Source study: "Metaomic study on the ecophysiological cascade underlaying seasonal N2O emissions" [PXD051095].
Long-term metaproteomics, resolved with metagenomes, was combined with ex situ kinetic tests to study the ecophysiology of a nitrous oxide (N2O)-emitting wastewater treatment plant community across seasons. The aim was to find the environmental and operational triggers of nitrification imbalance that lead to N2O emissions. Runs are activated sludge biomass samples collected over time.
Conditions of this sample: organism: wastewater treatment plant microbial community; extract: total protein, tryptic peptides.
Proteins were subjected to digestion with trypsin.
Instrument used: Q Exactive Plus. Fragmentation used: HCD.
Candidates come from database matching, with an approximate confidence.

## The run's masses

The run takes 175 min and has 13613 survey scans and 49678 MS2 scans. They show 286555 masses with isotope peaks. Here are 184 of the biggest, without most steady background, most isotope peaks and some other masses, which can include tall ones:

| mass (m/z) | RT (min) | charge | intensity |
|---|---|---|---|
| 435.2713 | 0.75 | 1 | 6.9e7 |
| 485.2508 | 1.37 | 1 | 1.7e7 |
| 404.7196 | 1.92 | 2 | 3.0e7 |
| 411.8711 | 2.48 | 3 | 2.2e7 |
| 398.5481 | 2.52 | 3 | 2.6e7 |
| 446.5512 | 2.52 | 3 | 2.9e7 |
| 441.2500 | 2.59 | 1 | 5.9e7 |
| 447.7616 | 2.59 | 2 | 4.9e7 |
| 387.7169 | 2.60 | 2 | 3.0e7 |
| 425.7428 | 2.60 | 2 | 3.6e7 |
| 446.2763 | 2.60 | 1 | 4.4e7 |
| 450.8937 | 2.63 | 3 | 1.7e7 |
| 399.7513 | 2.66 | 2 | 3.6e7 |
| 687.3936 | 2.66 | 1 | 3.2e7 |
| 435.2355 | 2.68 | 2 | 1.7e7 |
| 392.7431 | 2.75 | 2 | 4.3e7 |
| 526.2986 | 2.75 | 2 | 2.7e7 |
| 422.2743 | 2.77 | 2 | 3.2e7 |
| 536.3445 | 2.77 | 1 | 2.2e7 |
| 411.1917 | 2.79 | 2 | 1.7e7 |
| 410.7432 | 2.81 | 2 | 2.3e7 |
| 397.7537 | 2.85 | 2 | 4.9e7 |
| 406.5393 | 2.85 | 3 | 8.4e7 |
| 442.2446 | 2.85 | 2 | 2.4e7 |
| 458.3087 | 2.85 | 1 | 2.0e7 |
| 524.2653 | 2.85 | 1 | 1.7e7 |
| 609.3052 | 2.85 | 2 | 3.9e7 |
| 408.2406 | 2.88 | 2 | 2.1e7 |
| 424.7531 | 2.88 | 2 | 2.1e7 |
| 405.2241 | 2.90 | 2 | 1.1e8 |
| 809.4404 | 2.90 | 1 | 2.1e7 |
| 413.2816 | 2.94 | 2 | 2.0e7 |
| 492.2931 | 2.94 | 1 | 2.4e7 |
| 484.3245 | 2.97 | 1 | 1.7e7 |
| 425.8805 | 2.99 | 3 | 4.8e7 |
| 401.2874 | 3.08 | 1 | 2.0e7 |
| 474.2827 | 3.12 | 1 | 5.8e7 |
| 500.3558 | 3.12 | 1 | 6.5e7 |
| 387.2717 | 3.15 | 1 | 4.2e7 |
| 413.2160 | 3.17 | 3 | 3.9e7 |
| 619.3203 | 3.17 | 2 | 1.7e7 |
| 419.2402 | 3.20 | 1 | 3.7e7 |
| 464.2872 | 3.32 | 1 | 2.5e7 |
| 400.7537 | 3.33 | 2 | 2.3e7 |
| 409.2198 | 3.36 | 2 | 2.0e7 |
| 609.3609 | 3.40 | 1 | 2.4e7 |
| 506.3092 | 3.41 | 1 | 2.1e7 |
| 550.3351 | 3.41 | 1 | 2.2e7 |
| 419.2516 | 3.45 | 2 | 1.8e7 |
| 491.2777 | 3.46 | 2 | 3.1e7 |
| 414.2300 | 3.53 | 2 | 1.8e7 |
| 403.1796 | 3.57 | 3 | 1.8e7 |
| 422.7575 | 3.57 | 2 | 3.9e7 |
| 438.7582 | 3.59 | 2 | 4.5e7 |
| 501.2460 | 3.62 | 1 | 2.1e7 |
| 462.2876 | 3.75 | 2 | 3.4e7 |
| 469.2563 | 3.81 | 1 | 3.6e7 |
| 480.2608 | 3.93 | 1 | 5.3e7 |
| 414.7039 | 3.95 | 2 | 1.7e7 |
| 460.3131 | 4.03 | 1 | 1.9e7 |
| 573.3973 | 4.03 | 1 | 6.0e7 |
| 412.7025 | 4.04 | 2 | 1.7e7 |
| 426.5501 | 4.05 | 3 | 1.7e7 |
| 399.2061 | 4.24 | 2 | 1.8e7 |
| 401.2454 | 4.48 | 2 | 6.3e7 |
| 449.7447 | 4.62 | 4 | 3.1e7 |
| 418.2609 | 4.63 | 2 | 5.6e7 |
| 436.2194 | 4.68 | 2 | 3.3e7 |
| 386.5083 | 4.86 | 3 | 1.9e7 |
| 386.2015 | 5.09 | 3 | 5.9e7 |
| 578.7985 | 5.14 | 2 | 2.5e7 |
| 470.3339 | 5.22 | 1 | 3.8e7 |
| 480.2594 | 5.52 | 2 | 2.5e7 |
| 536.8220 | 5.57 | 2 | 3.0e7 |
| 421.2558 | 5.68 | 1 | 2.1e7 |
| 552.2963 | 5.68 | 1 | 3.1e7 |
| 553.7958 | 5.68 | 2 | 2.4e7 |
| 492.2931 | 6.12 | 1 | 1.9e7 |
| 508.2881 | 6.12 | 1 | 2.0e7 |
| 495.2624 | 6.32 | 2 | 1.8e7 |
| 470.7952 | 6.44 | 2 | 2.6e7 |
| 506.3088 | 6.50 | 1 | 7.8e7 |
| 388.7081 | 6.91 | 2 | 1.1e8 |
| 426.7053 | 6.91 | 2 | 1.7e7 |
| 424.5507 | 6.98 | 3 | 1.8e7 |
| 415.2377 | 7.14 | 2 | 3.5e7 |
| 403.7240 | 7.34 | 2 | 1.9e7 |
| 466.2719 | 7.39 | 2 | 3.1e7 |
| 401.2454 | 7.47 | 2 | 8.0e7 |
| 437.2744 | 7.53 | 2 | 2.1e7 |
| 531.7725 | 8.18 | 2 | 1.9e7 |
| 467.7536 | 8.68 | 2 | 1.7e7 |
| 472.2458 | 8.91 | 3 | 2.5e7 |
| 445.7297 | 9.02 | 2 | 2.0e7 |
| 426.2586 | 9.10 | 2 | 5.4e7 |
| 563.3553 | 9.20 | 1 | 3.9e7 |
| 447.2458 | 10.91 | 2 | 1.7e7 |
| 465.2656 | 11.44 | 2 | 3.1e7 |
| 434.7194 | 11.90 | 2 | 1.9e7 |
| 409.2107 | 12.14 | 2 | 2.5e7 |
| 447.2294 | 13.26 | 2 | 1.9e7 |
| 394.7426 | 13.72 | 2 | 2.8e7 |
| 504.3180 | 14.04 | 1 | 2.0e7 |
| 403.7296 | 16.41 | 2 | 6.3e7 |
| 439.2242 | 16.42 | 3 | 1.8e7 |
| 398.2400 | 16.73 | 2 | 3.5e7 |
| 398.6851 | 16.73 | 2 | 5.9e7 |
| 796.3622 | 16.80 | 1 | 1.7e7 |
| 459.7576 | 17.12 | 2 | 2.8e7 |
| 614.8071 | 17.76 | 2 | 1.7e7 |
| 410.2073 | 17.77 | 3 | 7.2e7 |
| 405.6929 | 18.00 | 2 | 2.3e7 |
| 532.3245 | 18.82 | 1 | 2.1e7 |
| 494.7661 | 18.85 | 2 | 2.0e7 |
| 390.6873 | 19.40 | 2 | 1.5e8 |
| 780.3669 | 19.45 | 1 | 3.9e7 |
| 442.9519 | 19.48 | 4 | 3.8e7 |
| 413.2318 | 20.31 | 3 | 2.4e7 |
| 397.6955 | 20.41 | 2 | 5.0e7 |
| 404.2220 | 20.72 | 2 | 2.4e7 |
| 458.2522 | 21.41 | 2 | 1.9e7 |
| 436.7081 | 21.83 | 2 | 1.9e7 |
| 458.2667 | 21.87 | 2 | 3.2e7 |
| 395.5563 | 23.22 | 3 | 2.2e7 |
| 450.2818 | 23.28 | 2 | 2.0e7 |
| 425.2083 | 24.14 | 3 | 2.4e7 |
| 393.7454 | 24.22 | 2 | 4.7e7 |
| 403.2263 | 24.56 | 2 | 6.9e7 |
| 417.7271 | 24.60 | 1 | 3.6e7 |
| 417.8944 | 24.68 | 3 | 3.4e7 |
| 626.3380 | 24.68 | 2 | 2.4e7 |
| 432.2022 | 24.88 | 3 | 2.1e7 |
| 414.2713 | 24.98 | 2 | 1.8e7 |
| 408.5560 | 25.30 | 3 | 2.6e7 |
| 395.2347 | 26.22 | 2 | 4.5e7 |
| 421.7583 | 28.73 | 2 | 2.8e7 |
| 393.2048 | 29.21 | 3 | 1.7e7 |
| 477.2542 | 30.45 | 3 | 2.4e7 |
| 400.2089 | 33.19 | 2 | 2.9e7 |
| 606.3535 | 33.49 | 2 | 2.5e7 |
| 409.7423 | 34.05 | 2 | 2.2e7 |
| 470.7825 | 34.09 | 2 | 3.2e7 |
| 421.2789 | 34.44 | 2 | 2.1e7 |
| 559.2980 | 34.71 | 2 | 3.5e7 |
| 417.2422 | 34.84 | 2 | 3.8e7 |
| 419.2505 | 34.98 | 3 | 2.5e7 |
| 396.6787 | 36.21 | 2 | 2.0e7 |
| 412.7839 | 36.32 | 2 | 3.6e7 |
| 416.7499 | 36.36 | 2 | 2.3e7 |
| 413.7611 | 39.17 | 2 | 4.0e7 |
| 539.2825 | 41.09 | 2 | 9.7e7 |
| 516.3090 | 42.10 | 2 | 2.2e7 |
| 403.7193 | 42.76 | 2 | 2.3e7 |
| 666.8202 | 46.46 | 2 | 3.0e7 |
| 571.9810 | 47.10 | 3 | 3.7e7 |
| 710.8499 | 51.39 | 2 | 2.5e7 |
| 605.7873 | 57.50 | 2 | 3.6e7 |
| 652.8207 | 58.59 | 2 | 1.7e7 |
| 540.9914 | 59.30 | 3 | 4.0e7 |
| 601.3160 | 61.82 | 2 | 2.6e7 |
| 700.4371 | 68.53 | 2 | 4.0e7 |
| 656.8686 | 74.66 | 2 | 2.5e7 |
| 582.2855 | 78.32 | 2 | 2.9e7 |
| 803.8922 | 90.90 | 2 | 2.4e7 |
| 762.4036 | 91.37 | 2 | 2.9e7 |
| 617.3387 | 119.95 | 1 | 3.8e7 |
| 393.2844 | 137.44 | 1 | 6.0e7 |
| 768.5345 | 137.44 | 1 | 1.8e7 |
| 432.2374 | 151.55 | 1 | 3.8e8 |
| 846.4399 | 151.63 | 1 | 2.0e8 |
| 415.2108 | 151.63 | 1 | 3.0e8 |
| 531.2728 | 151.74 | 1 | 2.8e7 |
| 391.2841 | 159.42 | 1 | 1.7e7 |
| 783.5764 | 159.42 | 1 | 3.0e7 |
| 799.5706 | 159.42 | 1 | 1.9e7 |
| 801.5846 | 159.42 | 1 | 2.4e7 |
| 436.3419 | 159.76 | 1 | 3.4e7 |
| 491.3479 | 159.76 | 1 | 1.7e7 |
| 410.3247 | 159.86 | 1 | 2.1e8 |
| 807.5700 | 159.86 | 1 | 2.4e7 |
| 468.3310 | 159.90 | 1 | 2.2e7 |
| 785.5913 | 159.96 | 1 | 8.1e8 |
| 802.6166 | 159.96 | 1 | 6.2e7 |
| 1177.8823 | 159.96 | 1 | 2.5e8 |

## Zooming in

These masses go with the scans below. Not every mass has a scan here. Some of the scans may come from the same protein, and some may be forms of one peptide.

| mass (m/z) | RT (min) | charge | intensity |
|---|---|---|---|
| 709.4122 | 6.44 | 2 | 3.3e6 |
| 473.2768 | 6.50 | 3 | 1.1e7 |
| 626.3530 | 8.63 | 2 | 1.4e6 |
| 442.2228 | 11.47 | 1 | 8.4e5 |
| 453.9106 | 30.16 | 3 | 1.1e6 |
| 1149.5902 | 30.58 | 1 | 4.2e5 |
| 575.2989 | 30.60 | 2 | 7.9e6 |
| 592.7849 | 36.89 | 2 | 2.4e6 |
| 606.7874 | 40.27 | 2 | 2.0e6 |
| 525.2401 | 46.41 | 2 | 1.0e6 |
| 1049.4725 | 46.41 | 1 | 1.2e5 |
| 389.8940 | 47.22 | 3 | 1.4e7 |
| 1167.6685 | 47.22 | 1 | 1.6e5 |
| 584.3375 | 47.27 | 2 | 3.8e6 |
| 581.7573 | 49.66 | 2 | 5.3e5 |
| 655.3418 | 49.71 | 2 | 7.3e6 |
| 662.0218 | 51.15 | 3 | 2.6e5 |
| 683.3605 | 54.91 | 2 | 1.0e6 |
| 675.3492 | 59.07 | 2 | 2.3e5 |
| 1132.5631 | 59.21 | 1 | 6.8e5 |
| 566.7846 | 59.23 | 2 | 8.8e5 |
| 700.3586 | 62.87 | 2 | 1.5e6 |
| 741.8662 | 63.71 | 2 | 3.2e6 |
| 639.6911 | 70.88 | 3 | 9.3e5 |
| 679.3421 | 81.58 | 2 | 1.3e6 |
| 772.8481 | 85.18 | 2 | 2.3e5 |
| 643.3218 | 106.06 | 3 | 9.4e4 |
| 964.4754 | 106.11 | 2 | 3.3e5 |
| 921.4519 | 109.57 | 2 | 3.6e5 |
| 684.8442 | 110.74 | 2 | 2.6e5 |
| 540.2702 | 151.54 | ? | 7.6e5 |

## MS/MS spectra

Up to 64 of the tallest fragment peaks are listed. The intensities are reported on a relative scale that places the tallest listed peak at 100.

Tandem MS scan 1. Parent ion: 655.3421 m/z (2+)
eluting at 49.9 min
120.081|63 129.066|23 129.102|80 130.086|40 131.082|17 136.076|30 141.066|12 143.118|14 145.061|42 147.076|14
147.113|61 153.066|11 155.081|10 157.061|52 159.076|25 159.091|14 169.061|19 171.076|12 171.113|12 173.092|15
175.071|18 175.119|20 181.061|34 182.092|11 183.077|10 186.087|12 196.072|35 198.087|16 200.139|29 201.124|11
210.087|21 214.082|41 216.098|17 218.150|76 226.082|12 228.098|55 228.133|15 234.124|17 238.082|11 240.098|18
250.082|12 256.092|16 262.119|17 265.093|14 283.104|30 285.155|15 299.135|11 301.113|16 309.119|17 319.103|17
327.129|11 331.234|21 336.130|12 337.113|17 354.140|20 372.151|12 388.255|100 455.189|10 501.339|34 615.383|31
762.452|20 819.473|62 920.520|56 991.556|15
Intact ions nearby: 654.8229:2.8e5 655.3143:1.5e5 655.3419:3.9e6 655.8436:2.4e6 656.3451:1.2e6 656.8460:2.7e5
Peak labels: {"y1 +K": 147.113, "y2 +A": 218.150, "y3 +L": 331.234, "y4 +G": 388.255, "y5 +I": 501.339, "y6 +N": 615.383, "y7 +F": 762.452, "y8 +G": 819.473, "y9 +T": 920.520, "y10 +A": 991.556, "b2 +GS": 145.061, "y1-18": 129.102, "y1-17": 130.086, "y2-18": 200.139, "y2-17": 201.124, "b3-18": 214.082, "b4-18": 301.113, "b5-18": 372.151, "int(SA-28)": 131.082, "int(SA-18)": 141.066, "int(IG-28)": 143.118, "int(SS-28)": 147.076, "int(AT-18)": 155.081, "int(SS-18)": 157.061, "int(SA)": 159.076, "int(IG)": 171.113, "int(AT)": 173.092, "int(SS)": 175.071, "int(NI)": 228.133, "int(FN-28)": 234.124, "int(FN)": 262.119, "int(NIG)": 285.155, "F immonium": 120.081}
Ranking:
#1 GSSSATGFNIGLAK 99%
From: Rhamnogalacturonan lyase domain-containing protein (NIDE3308, D8PIA9, Nitrospira defluvii)

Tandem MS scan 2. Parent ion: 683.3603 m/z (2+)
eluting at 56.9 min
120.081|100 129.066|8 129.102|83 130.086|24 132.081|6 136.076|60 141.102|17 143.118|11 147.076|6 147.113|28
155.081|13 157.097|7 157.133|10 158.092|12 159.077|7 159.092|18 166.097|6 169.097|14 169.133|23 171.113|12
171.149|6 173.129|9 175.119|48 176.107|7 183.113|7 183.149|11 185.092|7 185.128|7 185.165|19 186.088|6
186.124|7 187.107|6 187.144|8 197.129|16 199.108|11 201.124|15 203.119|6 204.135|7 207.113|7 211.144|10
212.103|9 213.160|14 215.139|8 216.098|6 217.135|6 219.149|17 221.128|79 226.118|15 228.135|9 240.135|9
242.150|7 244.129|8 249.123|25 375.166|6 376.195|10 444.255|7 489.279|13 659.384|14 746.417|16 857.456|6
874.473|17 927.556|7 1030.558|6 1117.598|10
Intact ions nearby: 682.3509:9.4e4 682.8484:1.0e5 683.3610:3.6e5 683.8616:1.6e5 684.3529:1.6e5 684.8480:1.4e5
Peak labels: {"y1 +R": 175.119, "y4 +GGS": 376.195, "y5 +L": 489.279, "y7 +GI": 659.384, "y8 +S": 746.417, "y9 +Q": 874.473, "y11 +GV": 1030.558, "y12 +S": 1117.598, "b2 +TF": 249.123, "y1-17": 158.092, "y9-17": 857.456, "b4-18": 375.166, "a2": 221.128, "int(SGV-18)": 226.118, "int(LGG)": 228.135, "int(SGV)": 244.129, "F immonium": 120.081}
Ranking:
#1 TFSGVQSGILGGSR 99%
From: Porin (E4Q23_03640, A0ABX1TRQ4, Candidatus Accumulibacter)

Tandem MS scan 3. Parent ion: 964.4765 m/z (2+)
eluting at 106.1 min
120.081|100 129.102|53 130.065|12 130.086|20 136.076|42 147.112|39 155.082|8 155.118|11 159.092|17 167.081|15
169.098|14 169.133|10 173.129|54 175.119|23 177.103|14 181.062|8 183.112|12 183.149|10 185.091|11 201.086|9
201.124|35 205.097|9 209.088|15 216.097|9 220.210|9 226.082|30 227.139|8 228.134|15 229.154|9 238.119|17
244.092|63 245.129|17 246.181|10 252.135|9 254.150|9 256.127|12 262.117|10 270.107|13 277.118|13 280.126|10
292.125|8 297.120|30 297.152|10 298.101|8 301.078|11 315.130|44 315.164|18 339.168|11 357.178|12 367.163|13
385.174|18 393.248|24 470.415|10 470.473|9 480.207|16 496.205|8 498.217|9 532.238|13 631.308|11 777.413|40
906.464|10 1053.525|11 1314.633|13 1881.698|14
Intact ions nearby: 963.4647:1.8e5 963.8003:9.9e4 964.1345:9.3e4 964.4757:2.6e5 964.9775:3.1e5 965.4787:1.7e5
Peak labels: {"y1 +K": 147.112, "y2 +V": 246.181, "y3 +F": 393.248, "y7": 777.413, "y8 +E": 906.464, "y9 +F": 1053.525, "y11 +NF": 1314.633, "b2 +SL": 201.124, "b3 +N": 315.164, "y1-18": 129.102, "y1-17": 130.086, "y2-17": 229.154, "b2-18": 183.112, "b3-18": 297.152, "b5-17": 498.217, "a2": 173.129, "int(PSA-18)": 238.119, "int(PSA)": 256.127, "int(NEA-18)": 297.120, "int(NEA)": 315.130, "int(LNE-18)": 339.168, "int(LNE)": 357.178, "int(EPSA)": 385.174, "int(PSAEF)": 532.238, "int(PSAEFV)": 631.308, "F immonium": 120.081}
Ranking:
#1 SLNEAVNFFEPSAEFVK 99%
From: a variant or close relative of Acetyl-coenzyme A synthetase (acs, A0A6A7RRR3, Candidatus Accumulibacter)

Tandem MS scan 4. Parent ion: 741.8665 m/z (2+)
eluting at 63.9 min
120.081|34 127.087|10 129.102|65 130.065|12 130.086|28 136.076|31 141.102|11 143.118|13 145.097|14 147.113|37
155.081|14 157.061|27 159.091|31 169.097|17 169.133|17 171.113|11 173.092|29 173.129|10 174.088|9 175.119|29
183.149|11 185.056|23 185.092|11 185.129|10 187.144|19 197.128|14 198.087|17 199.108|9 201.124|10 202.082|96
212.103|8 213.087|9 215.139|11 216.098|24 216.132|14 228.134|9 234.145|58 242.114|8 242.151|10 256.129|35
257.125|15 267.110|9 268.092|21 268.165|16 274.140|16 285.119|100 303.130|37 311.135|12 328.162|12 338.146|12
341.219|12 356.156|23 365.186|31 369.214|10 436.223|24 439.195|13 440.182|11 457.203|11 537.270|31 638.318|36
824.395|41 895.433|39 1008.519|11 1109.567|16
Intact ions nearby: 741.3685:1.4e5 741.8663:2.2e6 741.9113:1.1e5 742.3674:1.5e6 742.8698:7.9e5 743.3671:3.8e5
Peak labels: {"y1 +K": 147.113, "y2 +S": 234.145, "y3 +M": 365.186, "y4 +A": 436.223, "y5 +T": 537.270, "y6 +T": 638.318, "y7 +W": 824.395, "y8 +A": 895.433, "y9 +L": 1008.519, "y10 +T": 1109.567, "b2 +SN": 202.082, "b3 +T": 303.130, "y1-18": 129.102, "y1-17": 130.086, "y2-18": 216.132, "b2-17": 185.056, "b3-18": 285.119, "b4-18": 356.156, "b5-18": 457.203, "a2": 174.088, "int(TA-28)": 145.097, "int(TA-18)": 155.081, "int(TA)": 173.092, "int(LA)": 185.129, "int(TL-28)": 187.144, "int(TL-18)": 197.128, "int(NT-18)": 198.087, "int(TL)": 215.139, "int(NT)": 216.098, "int(TAT-18)": 256.129, "int(TAT)": 274.140, "W immonium": 159.091}
Ranking:
#1 SNTATLAWTTAMSK 99%
From: Porin (E4Q23_03640, A0ABX1TRQ4, Candidatus Accumulibacter)

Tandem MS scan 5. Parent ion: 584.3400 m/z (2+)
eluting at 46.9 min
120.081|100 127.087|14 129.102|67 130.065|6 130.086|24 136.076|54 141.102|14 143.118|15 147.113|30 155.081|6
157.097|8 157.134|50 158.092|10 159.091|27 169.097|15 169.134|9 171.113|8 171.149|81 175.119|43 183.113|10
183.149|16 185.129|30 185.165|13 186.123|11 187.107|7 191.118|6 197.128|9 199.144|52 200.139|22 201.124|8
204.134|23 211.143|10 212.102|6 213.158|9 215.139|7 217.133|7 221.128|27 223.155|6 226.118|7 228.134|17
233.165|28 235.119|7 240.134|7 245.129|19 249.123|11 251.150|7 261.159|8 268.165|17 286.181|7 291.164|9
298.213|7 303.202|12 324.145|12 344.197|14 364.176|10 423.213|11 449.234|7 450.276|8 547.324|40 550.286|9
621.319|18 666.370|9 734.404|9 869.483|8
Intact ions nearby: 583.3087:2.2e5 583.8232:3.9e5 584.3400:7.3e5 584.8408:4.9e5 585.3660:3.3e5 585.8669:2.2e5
Peak labels: {"y1 +K": 147.113, "y2 +G": 204.134, "y3 +V": 303.202, "y4 +F": 450.276, "y5 +P": 547.324, "b2 +VV": 199.144, "b3 +V": 298.213, "y1-18": 129.102, "y1-17": 130.086, "y2-18": 186.123, "y2-17": 187.107, "a2": 171.149, "int(PFV)": 344.197, "int(VWH)": 423.213, "F immonium": 120.081, "W immonium": 159.091}
Ranking:
#1 VVVWHPFVGK 99%
From: Rhamnogalacturonan lyase domain-containing protein (NIDE3308, D8PIA9, Nitrospira defluvii)

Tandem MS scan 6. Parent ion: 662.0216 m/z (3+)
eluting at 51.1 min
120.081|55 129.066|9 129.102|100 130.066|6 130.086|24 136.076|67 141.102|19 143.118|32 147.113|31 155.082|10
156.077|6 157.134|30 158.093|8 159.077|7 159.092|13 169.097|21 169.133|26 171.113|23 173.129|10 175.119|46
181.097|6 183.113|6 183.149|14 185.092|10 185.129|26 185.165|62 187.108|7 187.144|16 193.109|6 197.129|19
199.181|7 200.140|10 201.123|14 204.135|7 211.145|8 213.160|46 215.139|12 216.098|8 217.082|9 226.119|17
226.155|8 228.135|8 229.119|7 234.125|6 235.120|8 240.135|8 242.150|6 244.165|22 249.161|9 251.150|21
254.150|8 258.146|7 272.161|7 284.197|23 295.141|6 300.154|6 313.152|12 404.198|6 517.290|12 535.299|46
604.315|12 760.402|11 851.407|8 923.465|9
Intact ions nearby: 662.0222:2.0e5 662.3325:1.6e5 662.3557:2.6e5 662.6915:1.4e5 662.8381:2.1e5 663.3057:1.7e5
Peak labels: {"y1 +K": 147.113, "y5": 535.299, "y9": 851.407, "b2 +IV": 213.160, "b3 +A": 284.197, "y1-18": 129.102, "y1-17": 130.086, "a2": 185.165, "int(AGS)": 216.098, "int(PAG)": 226.119, "int(LSG-18)": 240.135, "int(LSG)": 258.146, "int(AVE)": 300.154, "int(PAGS)": 313.152}
Ranking:
#1 IVAVEPAGSPVLSGGDPGPHK 90%
From: cysteine synthase (cysK, D8PE91, Nitrospira defluvii)

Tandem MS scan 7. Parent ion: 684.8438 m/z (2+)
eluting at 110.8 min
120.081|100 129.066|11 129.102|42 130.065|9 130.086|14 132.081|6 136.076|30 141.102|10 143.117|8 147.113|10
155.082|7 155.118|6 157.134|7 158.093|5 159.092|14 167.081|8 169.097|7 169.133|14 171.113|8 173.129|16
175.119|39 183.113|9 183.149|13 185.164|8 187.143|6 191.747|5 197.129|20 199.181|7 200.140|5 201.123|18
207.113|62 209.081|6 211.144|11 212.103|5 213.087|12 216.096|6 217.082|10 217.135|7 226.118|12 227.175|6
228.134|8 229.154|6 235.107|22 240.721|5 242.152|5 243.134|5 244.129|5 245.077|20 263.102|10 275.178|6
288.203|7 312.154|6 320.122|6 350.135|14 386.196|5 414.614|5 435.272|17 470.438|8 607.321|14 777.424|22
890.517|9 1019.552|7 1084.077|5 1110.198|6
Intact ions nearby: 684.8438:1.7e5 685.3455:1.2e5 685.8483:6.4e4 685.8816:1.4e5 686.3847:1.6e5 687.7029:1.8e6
Peak labels: {"y1 +R": 175.119, "y2 +L": 288.203, "y3 +F": 435.272, "y5 +GD": 607.321, "y7 +GL": 777.424, "y8 +L": 890.517, "y9 +E": 1019.552, "b2 +SF": 235.107, "b3 +D": 350.135, "y1-17": 158.093, "a2": 207.113, "int(GLG)": 228.134, "int(GDF)": 320.122, "F immonium": 120.081}
Ranking:
#1 SFDELGLGDFLR 99%
From: Pyruvate:ferredoxin oxidoreductase, gamma subunit (ACCUM_3593, A0A5S4EP37, Candidatus Accumulibacter)

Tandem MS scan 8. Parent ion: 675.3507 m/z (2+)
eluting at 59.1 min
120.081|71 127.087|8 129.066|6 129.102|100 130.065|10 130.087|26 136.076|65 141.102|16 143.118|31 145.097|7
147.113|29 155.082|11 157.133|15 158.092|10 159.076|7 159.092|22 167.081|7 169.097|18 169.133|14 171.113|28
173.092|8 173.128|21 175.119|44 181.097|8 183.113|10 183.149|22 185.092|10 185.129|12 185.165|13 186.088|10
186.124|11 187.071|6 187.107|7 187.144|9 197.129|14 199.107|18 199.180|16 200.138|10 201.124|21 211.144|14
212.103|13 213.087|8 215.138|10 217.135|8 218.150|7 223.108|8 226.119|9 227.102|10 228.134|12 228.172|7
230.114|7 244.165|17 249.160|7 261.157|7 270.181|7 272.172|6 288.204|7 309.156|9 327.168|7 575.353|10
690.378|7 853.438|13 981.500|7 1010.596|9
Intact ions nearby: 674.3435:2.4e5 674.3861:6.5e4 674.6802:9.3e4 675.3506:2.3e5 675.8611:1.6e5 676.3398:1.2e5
Peak labels: {"y1 +R": 175.119, "y2 +L": 288.204, "y5 +LSS": 575.353, "y6 +D": 690.378, "y7 +Y": 853.438, "y8 +Q": 981.500, "b2 +VA": 171.113, "y1-17": 158.092, "a2": 143.118, "int(PTQ-18)": 309.156, "int(PTQ)": 327.168, "Y immonium": 136.076}
Ranking:
#1 VAPTQYDLSSLR 90%
From: Acetyl-coenzyme A synthetase (acs, A0A6A7RRR3, Candidatus Accumulibacter)

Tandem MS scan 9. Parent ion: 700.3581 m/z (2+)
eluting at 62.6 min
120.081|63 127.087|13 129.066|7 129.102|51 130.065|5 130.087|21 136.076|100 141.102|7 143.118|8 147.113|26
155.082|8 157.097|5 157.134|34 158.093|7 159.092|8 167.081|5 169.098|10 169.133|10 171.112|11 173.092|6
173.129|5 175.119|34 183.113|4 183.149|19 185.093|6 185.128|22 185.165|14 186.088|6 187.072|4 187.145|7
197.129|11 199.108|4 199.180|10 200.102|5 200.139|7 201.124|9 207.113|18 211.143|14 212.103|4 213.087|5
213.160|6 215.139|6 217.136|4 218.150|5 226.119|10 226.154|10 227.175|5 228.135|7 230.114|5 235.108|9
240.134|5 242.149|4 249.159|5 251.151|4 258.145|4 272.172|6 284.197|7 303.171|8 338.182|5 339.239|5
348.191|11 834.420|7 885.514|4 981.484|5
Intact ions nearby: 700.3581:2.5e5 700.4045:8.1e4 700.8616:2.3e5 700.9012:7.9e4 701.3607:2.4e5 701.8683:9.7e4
Peak labels: {"y1 +K": 147.113, "y2 +A": 218.150, "y8": 834.420, "y9 +F": 981.484, "b2 +AI": 185.128, "b3 +Y": 348.191, "y1-18": 129.102, "y1-17": 130.087, "y2-18": 200.139, "y2-17": 201.124, "a2": 157.134, "F immonium": 120.081, "Y immonium": 136.076}
Ranking:
#1 AIYAFGESETLAK 99%
From: Porin (E4Q23_03640, A0ABX1TRQ4, Candidatus Accumulibacter)

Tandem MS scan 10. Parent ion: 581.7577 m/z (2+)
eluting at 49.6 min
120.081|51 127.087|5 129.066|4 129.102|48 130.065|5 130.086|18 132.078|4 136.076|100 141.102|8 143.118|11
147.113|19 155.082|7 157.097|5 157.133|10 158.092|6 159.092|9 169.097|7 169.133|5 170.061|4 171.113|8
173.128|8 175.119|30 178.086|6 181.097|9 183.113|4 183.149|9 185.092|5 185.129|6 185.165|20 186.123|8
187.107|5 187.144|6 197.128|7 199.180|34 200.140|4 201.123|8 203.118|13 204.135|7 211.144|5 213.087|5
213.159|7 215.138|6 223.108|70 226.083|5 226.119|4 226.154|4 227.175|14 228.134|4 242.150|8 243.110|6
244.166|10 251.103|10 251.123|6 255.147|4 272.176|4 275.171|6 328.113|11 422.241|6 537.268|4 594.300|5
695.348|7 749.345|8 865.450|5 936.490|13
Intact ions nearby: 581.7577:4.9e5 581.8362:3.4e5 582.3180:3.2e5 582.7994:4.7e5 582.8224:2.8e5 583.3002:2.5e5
Peak labels: {"y1 +K": 147.113, "y2 +G": 204.135, "y3 +A": 275.171, "y4 +F": 422.241, "y5 +D": 537.268, "y7 +PD": 749.345, "b2 +SY": 251.103, "y1-18": 129.102, "y1-17": 130.086, "y2-18": 186.123, "y2-17": 187.107, "a2": 223.108, "int(PDD)": 328.113, "F immonium": 120.081, "Y immonium": 136.076}
Ranking:
#1 SYYPDDFAGK 99%
From: a variant or close relative of Acetyl-coenzyme A synthetase (acs, A0A6A7RRR3, Candidatus Accumulibacter)

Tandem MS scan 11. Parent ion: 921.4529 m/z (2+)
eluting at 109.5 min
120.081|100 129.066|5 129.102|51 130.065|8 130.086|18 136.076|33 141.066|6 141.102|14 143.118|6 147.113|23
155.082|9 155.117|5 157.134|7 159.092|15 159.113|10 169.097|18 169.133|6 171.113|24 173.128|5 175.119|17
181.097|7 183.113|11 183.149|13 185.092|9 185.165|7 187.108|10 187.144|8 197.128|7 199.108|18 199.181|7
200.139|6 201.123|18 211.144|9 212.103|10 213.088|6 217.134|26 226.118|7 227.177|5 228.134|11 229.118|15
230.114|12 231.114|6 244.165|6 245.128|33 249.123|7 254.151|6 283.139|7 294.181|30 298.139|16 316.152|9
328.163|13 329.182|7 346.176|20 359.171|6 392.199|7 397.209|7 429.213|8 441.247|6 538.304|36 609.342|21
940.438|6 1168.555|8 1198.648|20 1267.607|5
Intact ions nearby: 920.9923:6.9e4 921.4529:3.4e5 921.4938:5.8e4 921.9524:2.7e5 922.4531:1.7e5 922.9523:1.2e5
Peak labels: {"y1 +K": 147.113, "y2 +F": 294.181, "y3 +F": 441.247, "y4 +P": 538.304, "y5 +A": 609.342, "y8 +ESD": 940.438, "y10 +LD": 1168.555, "y11 +V": 1267.607, "b2 +TP": 199.108, "b3 +F": 346.176, "y1-18": 129.102, "y1-17": 130.086, "b2-18": 181.097, "b3-18": 328.163, "b4-18": 429.213, "a2": 171.113, "int(TQV)": 329.182, "int(PFF)": 392.199, "F immonium": 120.081}
Ranking:
#1 TPFTQVLDESDAPFFK 99%
From: Acetyl-coenzyme A synthetase (acs, A0A6A7RRR3, Candidatus Accumulibacter)

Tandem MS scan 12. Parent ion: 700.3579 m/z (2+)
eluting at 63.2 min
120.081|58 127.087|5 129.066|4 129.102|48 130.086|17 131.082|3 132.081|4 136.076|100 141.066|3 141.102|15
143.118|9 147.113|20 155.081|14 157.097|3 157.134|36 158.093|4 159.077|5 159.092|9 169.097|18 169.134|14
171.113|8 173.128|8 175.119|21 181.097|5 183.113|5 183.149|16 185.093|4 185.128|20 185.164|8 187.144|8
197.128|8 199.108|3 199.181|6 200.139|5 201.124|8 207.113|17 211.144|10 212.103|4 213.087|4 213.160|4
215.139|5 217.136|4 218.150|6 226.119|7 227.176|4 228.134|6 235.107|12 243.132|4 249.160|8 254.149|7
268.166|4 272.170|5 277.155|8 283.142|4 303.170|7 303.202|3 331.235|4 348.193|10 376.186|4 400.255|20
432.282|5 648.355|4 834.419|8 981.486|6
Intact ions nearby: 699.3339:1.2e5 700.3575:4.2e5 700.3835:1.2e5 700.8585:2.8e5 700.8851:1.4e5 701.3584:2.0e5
The same precursor as scan 9. Shared peaks include that scan's b2, b3, y1, y2, y8 and y9.
Peak labels: {"y1 +K": 147.113, "y2 +A": 218.150, "y3 +L": 331.235, "y4 +T": 432.282, "y6 +SE": 648.355, "y8 +GE": 834.419, "y9 +F": 981.486, "b2 +AI": 185.128, "b3 +Y": 348.193, "y1-18": 129.102, "y1-17": 130.086, "y2-18": 200.139, "y2-17": 201.124, "a2": 157.134, "int(TL-28)": 187.144, "int(TL-18)": 197.128, "int(YA-28)": 207.113, "int(TL)": 215.139, "int(YA)": 235.107, "int(IY-28)": 249.160, "int(IY)": 277.155, "F immonium": 120.081, "Y immonium": 136.076}
Ranking:
#1 AIYAFGESETLAK 99%
From: Porin (E4Q23_03640, A0ABX1TRQ4, Candidatus Accumulibacter)

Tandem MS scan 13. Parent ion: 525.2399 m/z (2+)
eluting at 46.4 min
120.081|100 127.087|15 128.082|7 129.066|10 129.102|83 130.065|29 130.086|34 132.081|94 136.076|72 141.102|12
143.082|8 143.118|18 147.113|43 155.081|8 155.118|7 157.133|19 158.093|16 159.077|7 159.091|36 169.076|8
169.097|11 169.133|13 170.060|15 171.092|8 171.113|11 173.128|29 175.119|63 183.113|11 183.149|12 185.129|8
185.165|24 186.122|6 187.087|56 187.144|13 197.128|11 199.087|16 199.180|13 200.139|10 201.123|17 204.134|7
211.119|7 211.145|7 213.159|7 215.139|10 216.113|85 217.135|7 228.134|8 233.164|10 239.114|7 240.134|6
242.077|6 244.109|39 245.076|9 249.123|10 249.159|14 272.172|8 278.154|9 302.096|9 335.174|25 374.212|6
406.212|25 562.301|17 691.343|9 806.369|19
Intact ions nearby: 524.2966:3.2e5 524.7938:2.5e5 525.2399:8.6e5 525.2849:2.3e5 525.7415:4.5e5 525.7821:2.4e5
Peak labels: {"y1 +K": 147.113, "y2 +M": 278.154, "y3 +G": 335.174, "y4 +A": 406.212, "y6 +GV": 562.301, "y7 +E": 691.343, "y8 +D": 806.369, "b2 +GW": 244.109, "y1-18": 129.102, "y1-17": 130.086, "a2": 216.113, "int(GVA)": 228.134, "int(DEG)": 302.096, "W immonium": 159.091}
Ranking:
#1 GWDEGVAGMK 99%
From: Peptidyl-prolyl cis-trans isomerase (fbp, D8PA41, Nitrospira defluvii)

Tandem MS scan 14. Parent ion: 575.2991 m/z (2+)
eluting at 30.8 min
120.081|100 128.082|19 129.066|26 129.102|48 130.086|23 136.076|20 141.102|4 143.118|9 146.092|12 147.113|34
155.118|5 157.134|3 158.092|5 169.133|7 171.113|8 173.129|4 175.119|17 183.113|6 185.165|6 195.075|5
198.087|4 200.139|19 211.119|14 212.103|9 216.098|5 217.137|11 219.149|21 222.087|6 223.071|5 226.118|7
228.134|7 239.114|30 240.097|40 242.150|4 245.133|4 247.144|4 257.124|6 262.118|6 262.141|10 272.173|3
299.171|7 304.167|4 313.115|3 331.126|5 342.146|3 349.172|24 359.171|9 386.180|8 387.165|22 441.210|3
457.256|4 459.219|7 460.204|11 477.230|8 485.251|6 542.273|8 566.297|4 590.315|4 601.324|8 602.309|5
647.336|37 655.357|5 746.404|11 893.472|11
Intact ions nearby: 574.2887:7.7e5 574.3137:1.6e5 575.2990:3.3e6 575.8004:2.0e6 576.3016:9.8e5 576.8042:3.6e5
Peak labels: {"y1 +K": 147.113, "y2 +D": 262.141, "y3 +S": 349.172, "y4 +Q": 477.230, "y5 +L": 590.315, "y6 +G": 647.336, "y7 +V": 746.404, "y8 +F": 893.472, "b2 +QQ": 257.124, "y1-18": 129.102, "y1-17": 130.086, "y4-18": 459.219, "y4-17": 460.204, "b2-18": 239.114, "b2-17": 240.097, "b3-18": 386.180, "b3-17": 387.165, "b4-18": 485.251, "b5-18": 542.273, "b6-18": 655.357, "precursor-18(2+)": 566.297, "int(GL-28)": 143.118, "int(GL)": 171.113, "int(QS-18)": 198.087, "int(QS)": 216.098, "int(FV-28)": 219.149, "int(LQ)": 242.150, "int(FV)": 247.144, "int(GLQ)": 299.171, "int(FVG)": 304.167, "int(QSD-18)": 313.115, "int(QSD)": 331.126, "F immonium": 120.081}
Ranking:
#1 QQFVGLQSDK 99%
From: Porin (E4Q23_03640, A0ABX1TRQ4, Candidatus Accumulibacter)

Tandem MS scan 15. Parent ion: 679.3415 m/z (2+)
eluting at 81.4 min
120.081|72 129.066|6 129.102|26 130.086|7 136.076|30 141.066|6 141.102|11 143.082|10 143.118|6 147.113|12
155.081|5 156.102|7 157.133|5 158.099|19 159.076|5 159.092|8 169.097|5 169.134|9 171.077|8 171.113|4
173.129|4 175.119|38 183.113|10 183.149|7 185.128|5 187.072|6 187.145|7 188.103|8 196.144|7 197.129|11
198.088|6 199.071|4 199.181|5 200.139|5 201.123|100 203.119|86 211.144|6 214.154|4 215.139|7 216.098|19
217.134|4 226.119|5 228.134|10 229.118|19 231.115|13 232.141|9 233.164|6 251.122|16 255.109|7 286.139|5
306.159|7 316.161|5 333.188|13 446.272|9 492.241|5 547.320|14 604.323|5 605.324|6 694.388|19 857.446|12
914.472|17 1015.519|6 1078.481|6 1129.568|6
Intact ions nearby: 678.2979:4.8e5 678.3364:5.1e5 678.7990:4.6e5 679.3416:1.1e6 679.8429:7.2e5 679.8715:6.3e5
Peak labels: {"y1 +R": 175.119, "y2 +G": 232.141, "y3 +T": 333.188, "y4 +I": 446.272, "y5 +T": 547.320, "y6 +F": 694.388, "y7 +Y": 857.446, "y8 +G": 914.472, "y9 +T": 1015.519, "y10 +N": 1129.568, "b2 +DI": 229.118, "y3-17": 316.161, "a2": 201.123, "int(TG-18)": 141.066, "int(TG)": 159.076, "int(TI-28)": 187.145, "int(NT-28)": 188.103, "int(TI-18)": 197.129, "int(NT-18)": 198.088, "int(IN-28)": 200.139, "int(TI)": 215.139, "int(NT)": 216.098, "int(IN)": 228.134, "F immonium": 120.081, "Y immonium": 136.076}
Ranking:
#1 DINTGYFTITGR 99%
From: Acetyl-coenzyme A synthetase (acs, A0A6A7RRR3, Candidatus Accumulibacter)

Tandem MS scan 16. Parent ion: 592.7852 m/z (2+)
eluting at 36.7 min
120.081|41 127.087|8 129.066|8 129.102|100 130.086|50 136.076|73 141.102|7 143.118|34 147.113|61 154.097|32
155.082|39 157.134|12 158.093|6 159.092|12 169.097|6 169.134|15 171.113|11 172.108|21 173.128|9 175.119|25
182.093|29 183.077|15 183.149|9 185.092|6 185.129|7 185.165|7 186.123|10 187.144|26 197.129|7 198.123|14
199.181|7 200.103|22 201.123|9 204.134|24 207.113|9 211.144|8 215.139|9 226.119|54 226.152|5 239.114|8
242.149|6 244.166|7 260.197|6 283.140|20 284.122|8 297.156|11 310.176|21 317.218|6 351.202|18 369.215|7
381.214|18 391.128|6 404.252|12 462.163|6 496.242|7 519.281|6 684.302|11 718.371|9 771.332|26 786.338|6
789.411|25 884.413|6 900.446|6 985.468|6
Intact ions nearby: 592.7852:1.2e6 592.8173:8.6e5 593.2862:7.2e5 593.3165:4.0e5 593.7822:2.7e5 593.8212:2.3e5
Peak labels: {"y1 +K": 147.113, "y2 +Y": 310.176, "y3 +A": 381.214, "y4 +D": 496.242, "y6 +GM": 684.302, "y7 +S": 771.332, "y8 +I": 884.413, "y9 +T": 985.468, "b2 +QA": 200.103, "y1-18": 129.102, "y1-17": 130.086, "b2-18": 182.093, "b2-17": 183.077, "b3-18": 283.140, "b3-17": 284.122, "a2": 172.108, "int(SGMD)": 391.128, "Y immonium": 136.076}
Ranking:
#1 QATISGMDAYK 99%
From: Acetyl-coenzyme A synthetase (acs, A0A6A7RRR3, Candidatus Accumulibacter)

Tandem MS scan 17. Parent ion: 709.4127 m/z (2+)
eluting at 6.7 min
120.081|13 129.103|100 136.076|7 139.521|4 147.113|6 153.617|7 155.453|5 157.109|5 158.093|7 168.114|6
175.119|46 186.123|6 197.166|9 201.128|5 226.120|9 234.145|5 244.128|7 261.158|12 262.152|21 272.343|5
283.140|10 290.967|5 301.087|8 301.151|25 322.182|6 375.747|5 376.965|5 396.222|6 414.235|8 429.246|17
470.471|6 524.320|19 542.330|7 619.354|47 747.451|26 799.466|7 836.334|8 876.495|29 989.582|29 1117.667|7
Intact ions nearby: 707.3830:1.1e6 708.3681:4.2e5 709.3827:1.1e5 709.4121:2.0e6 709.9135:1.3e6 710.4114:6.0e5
Peak labels: {"y1 +R": 175.119, "y5": 619.354, "y6 +K": 747.451, "y7 +E": 876.495, "y8 +L": 989.582, "y9 +K": 1117.667, "b2 +KG": 186.123, "b3 +D": 301.151, "b4 +K": 429.246, "b5 +L": 542.330, "b7 +EK": 799.466, "y1-18": 157.109, "y1-17": 158.093, "b2-18": 168.114, "b3-18": 283.140, "b5-18": 524.320, "int(DK)": 244.128, "int(GDKL)": 414.235, "F immonium": 120.081}
Ranking:
#1 KGDKLEKPVTFR 99%
From: Rhamnogalacturonan lyase domain-containing protein (NIDE3308, D8PIA9, Nitrospira defluvii)

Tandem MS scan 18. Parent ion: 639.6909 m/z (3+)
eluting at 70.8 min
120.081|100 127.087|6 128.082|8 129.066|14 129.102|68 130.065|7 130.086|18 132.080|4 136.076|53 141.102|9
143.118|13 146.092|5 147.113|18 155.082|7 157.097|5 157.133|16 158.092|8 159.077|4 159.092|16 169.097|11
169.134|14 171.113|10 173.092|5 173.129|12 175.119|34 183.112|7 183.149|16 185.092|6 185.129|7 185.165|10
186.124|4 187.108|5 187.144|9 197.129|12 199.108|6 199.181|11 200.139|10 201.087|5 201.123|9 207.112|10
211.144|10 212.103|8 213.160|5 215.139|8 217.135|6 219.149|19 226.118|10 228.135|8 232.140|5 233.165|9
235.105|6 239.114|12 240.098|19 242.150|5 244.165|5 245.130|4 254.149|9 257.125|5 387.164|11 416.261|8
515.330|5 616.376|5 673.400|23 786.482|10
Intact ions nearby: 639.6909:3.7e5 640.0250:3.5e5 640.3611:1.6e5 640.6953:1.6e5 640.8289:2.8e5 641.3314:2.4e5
Peak labels: {"y1 +R": 175.119, "y2 +G": 232.140, "y4 +AL": 416.261, "y5 +V": 515.330, "y6 +T": 616.376, "y7 +G": 673.400, "y8 +L": 786.482, "b2 +QQ": 257.125, "y1-17": 158.092, "b2-18": 239.114, "b2-17": 240.098, "b3-17": 387.164, "int(ALG)": 242.150, "F immonium": 120.081}
Ranking:
#1 QQFVGLQSDKLGTVALGR 90%
From: Porin (E4Q23_03640, A0ABX1TRQ4, Candidatus Accumulibacter)

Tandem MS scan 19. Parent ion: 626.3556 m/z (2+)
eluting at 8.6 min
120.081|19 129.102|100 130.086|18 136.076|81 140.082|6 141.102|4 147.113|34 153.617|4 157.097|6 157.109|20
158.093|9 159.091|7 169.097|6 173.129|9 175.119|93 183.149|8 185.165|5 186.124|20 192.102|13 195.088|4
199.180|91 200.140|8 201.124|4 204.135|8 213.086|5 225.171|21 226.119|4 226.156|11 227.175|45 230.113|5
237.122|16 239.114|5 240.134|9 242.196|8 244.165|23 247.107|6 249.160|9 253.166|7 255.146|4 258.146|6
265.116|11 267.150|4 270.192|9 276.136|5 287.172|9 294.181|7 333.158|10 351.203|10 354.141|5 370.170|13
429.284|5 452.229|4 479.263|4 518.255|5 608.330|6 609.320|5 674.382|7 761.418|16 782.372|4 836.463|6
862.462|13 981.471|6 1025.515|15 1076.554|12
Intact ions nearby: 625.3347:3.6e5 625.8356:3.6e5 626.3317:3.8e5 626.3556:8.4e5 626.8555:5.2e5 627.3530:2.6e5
Peak labels: {"y1 +K": 147.113, "y2 +P": 244.165, "y4 +GK": 429.284, "y7 +GST": 674.382, "y8 +S": 761.418, "y9 +T": 862.462, "b2 +LL": 227.175, "y1-18": 129.102, "y1-17": 130.086, "y2-18": 226.156, "a2": 199.180, "int(TGK)": 287.172, "Y immonium": 136.076}
Ranking:
#1 LLYTSGSTGKPK 70%
#2 ILYTSGSTGKPK 10%
#3 IIYTSGSTGKPK 10%
I/L variants: identical fragment masses.
From: Acetyl-coenzyme A synthetase (acs, A0A6A7RRR3, Candidatus Accumulibacter)

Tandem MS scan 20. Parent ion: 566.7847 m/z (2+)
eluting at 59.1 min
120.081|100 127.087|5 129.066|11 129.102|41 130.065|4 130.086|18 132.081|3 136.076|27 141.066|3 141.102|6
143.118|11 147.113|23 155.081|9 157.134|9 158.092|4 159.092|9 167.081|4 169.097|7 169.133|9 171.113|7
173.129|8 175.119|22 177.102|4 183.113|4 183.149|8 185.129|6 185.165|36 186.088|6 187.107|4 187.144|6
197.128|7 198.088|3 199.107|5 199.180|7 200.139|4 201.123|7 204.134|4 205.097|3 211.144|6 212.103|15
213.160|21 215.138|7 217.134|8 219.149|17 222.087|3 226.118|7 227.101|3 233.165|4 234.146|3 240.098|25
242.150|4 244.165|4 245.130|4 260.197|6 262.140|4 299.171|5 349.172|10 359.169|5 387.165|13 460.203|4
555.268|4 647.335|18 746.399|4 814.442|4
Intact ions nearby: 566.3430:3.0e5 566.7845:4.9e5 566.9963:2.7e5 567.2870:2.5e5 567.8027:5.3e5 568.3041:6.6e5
Against scan 14, this peptide measures about 17.03 Da lighter. Recurring here: that scan's y1, y2, y3, y6 and y7. Shifted by that mass: that scan's b2 to 240.098.
Peak labels: {"y1 +K": 147.113, "y2 +D": 262.140, "y3 +S": 349.172, "y6 +GLQ": 647.335, "y7 +V": 746.399, "b2 +(pyro)-QQ": 240.098, "b3 +F": 387.165, "y1-18": 129.102, "y1-17": 130.086, "y4-17": 460.203, "b2-18": 222.087, "a2": 212.103, "a3": 359.169, "int(GLQ)": 299.171, "F immonium": 120.081}
Ranking:
#1 (pyro)-QQFVGLQSDK 99%
From: Porin (E4Q23_03640, A0ABX1TRQ4, Candidatus Accumulibacter)

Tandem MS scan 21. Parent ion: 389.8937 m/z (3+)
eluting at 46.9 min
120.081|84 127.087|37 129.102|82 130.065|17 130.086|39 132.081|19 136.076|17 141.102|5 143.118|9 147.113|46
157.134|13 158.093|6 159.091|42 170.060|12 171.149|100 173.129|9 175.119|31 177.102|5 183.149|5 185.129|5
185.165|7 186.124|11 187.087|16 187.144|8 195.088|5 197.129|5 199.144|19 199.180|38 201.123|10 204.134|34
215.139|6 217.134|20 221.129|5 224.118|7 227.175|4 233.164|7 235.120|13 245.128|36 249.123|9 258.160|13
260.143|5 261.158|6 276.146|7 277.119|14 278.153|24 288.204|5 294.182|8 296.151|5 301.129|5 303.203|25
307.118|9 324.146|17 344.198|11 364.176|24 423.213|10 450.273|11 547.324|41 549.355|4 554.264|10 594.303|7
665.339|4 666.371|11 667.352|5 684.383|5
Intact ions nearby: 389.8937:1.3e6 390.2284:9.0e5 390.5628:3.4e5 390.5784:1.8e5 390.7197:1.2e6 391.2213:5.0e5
The same neutral mass as scan 5, at another charge and at about the same time. The peaks in common include that scan's b2, y1, y2, y3, y4 and y5.
Peak labels: {"y1 +K": 147.113, "y2 +G": 204.134, "y3 +V": 303.203, "y4 +F": 450.273, "y5 +P": 547.324, "y6 +H": 684.383, "b2 +VV": 199.144, "y1-18": 129.102, "y1-17": 130.086, "y2-18": 186.124, "y6-17": 667.352, "a2": 171.149, "int(PFV)": 344.198, "int(VWH)": 423.213, "F immonium": 120.081, "W immonium": 159.091}
Ranking:
#1 VVVWHPFVGK 99%
From: Rhamnogalacturonan lyase domain-containing protein (NIDE3308, D8PIA9, Nitrospira defluvii)

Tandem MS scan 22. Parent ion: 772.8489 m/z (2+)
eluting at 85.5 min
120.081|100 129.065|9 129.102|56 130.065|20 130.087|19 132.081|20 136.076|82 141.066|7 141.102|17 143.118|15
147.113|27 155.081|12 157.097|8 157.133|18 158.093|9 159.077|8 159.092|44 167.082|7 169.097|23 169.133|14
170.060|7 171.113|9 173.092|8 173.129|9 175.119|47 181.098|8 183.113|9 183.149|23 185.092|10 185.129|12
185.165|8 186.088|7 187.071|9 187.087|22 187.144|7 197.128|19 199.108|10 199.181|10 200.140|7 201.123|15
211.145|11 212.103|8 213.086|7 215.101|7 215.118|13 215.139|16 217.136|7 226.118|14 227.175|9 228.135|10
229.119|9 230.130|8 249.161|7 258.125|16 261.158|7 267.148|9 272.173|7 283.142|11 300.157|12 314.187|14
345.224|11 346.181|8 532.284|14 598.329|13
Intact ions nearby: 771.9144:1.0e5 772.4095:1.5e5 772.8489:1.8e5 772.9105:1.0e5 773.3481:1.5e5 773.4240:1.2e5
Peak labels: no ion series assigned
Ranking: unknown

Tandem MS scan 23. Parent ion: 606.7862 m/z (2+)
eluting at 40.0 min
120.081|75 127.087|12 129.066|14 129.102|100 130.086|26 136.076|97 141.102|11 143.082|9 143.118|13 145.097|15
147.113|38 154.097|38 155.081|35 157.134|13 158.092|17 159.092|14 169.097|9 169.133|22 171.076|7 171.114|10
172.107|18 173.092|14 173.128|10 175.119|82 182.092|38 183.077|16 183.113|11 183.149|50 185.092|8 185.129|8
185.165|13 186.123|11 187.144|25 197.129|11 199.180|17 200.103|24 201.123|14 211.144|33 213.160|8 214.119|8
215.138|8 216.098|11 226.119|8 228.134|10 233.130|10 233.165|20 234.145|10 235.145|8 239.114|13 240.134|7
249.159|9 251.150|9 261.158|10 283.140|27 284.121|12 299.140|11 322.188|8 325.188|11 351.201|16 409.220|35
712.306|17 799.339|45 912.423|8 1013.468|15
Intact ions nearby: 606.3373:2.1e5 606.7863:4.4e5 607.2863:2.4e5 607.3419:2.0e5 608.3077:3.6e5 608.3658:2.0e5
Peak labels: {"y1 +R": 175.119, "y3 +AY": 409.220, "y6 +GMD": 712.306, "y7 +S": 799.339, "y8 +I": 912.423, "y9 +T": 1013.468, "b2 +QA": 200.103, "y1-17": 158.092, "b2-18": 182.092, "b2-17": 183.077, "b3-18": 283.140, "b3-17": 284.121, "a2": 172.107, "Y immonium": 136.076}
Ranking:
#1 QATISGMDAYR 99%
From: a variant or close relative of Acetyl-coenzyme A synthetase (acs, A0A6A7RRR3, Candidatus Accumulibacter)

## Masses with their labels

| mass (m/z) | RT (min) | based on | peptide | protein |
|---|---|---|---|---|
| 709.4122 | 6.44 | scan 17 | KGDKLEKPVTFR | Rhamnogalacturonan lyase domain-containing protein (D8PIA9) |
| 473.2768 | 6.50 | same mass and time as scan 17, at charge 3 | KGDKLEKPVTFR | Rhamnogalacturonan lyase domain-containing protein (D8PIA9) |
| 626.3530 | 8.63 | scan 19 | LLYTSGSTGKPK (I or L uncertain) | acs |
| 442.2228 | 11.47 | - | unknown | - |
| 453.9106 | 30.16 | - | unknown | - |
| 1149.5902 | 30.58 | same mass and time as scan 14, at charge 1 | QQFVGLQSDK | Porin (A0ABX1TRQ4) |
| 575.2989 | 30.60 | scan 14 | QQFVGLQSDK | Porin (A0ABX1TRQ4) |
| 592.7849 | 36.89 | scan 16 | QATISGMDAYK | acs |
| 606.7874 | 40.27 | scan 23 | QATISGMDAYR | a variant or close relative of acs |
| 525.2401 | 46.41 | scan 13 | GWDEGVAGMK | fbp |
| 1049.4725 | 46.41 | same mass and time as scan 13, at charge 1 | GWDEGVAGMK | fbp |
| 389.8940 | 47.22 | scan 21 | VVVWHPFVGK | Rhamnogalacturonan lyase domain-containing protein (D8PIA9) |
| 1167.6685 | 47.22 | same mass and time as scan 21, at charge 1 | VVVWHPFVGK | Rhamnogalacturonan lyase domain-containing protein (D8PIA9) |
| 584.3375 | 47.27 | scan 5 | VVVWHPFVGK | Rhamnogalacturonan lyase domain-containing protein (D8PIA9) |
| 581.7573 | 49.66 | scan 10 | SYYPDDFAGK | a variant or close relative of acs |
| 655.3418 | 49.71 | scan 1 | GSSSATGFNIGLAK | Rhamnogalacturonan lyase domain-containing protein (D8PIA9) |
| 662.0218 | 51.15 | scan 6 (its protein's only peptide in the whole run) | IVAVEPAGSPVLSGGDPGPHK | cysK (rests on one peptide) |
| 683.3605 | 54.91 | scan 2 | TFSGVQSGILGGSR | Porin (A0ABX1TRQ4) |
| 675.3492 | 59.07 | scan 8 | VAPTQYDLSSLR | acs |
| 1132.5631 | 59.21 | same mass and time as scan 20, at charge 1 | (pyro)-QQFVGLQSDK | Porin (A0ABX1TRQ4) |
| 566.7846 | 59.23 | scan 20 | (pyro)-QQFVGLQSDK | Porin (A0ABX1TRQ4) |
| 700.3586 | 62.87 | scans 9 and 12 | AIYAFGESETLAK | Porin (A0ABX1TRQ4) |
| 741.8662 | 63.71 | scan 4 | SNTATLAWTTAMSK | Porin (A0ABX1TRQ4) |
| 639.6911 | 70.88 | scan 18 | QQFVGLQSDKLGTVALGR | Porin (A0ABX1TRQ4) |
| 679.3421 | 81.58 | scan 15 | DINTGYFTITGR | acs |
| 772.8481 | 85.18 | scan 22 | unknown | - |
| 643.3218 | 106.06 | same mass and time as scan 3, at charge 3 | SLNEAVNFFEPSAEFVK | a variant or close relative of acs |
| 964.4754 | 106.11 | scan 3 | SLNEAVNFFEPSAEFVK | a variant or close relative of acs |
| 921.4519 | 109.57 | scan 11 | TPFTQVLDESDAPFFK | acs |
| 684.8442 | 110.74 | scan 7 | SFDELGLGDFLR | Pyruvate:ferredoxin oxidoreductase, gamma subunit (A0A5S4EP37) |
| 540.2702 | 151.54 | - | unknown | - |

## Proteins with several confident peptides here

- Scans 1, 5, 17 and 21: 3 peptides of Rhamnogalacturonan lyase domain-containing protein (NIDE3308, D8PIA9, Nitrospira defluvii). These scans cover residues 156-181 and 233-242 of its 265 residues.
- Scans 2, 4, 9, 12, 14, 18 and 20: 5 peptides of Porin (E4Q23_03640, A0ABX1TRQ4, Candidatus Accumulibacter). These scans cover residues 53-66, 110-127, 187-199 and 336-349 of its 396 residues.
- Scans 3, 8, 10, 11, 15, 16, 19 and 23: 8 peptides of Acetyl-coenzyme A synthetase (acs, A0A6A7RRR3, Candidatus Accumulibacter) or of its close relatives.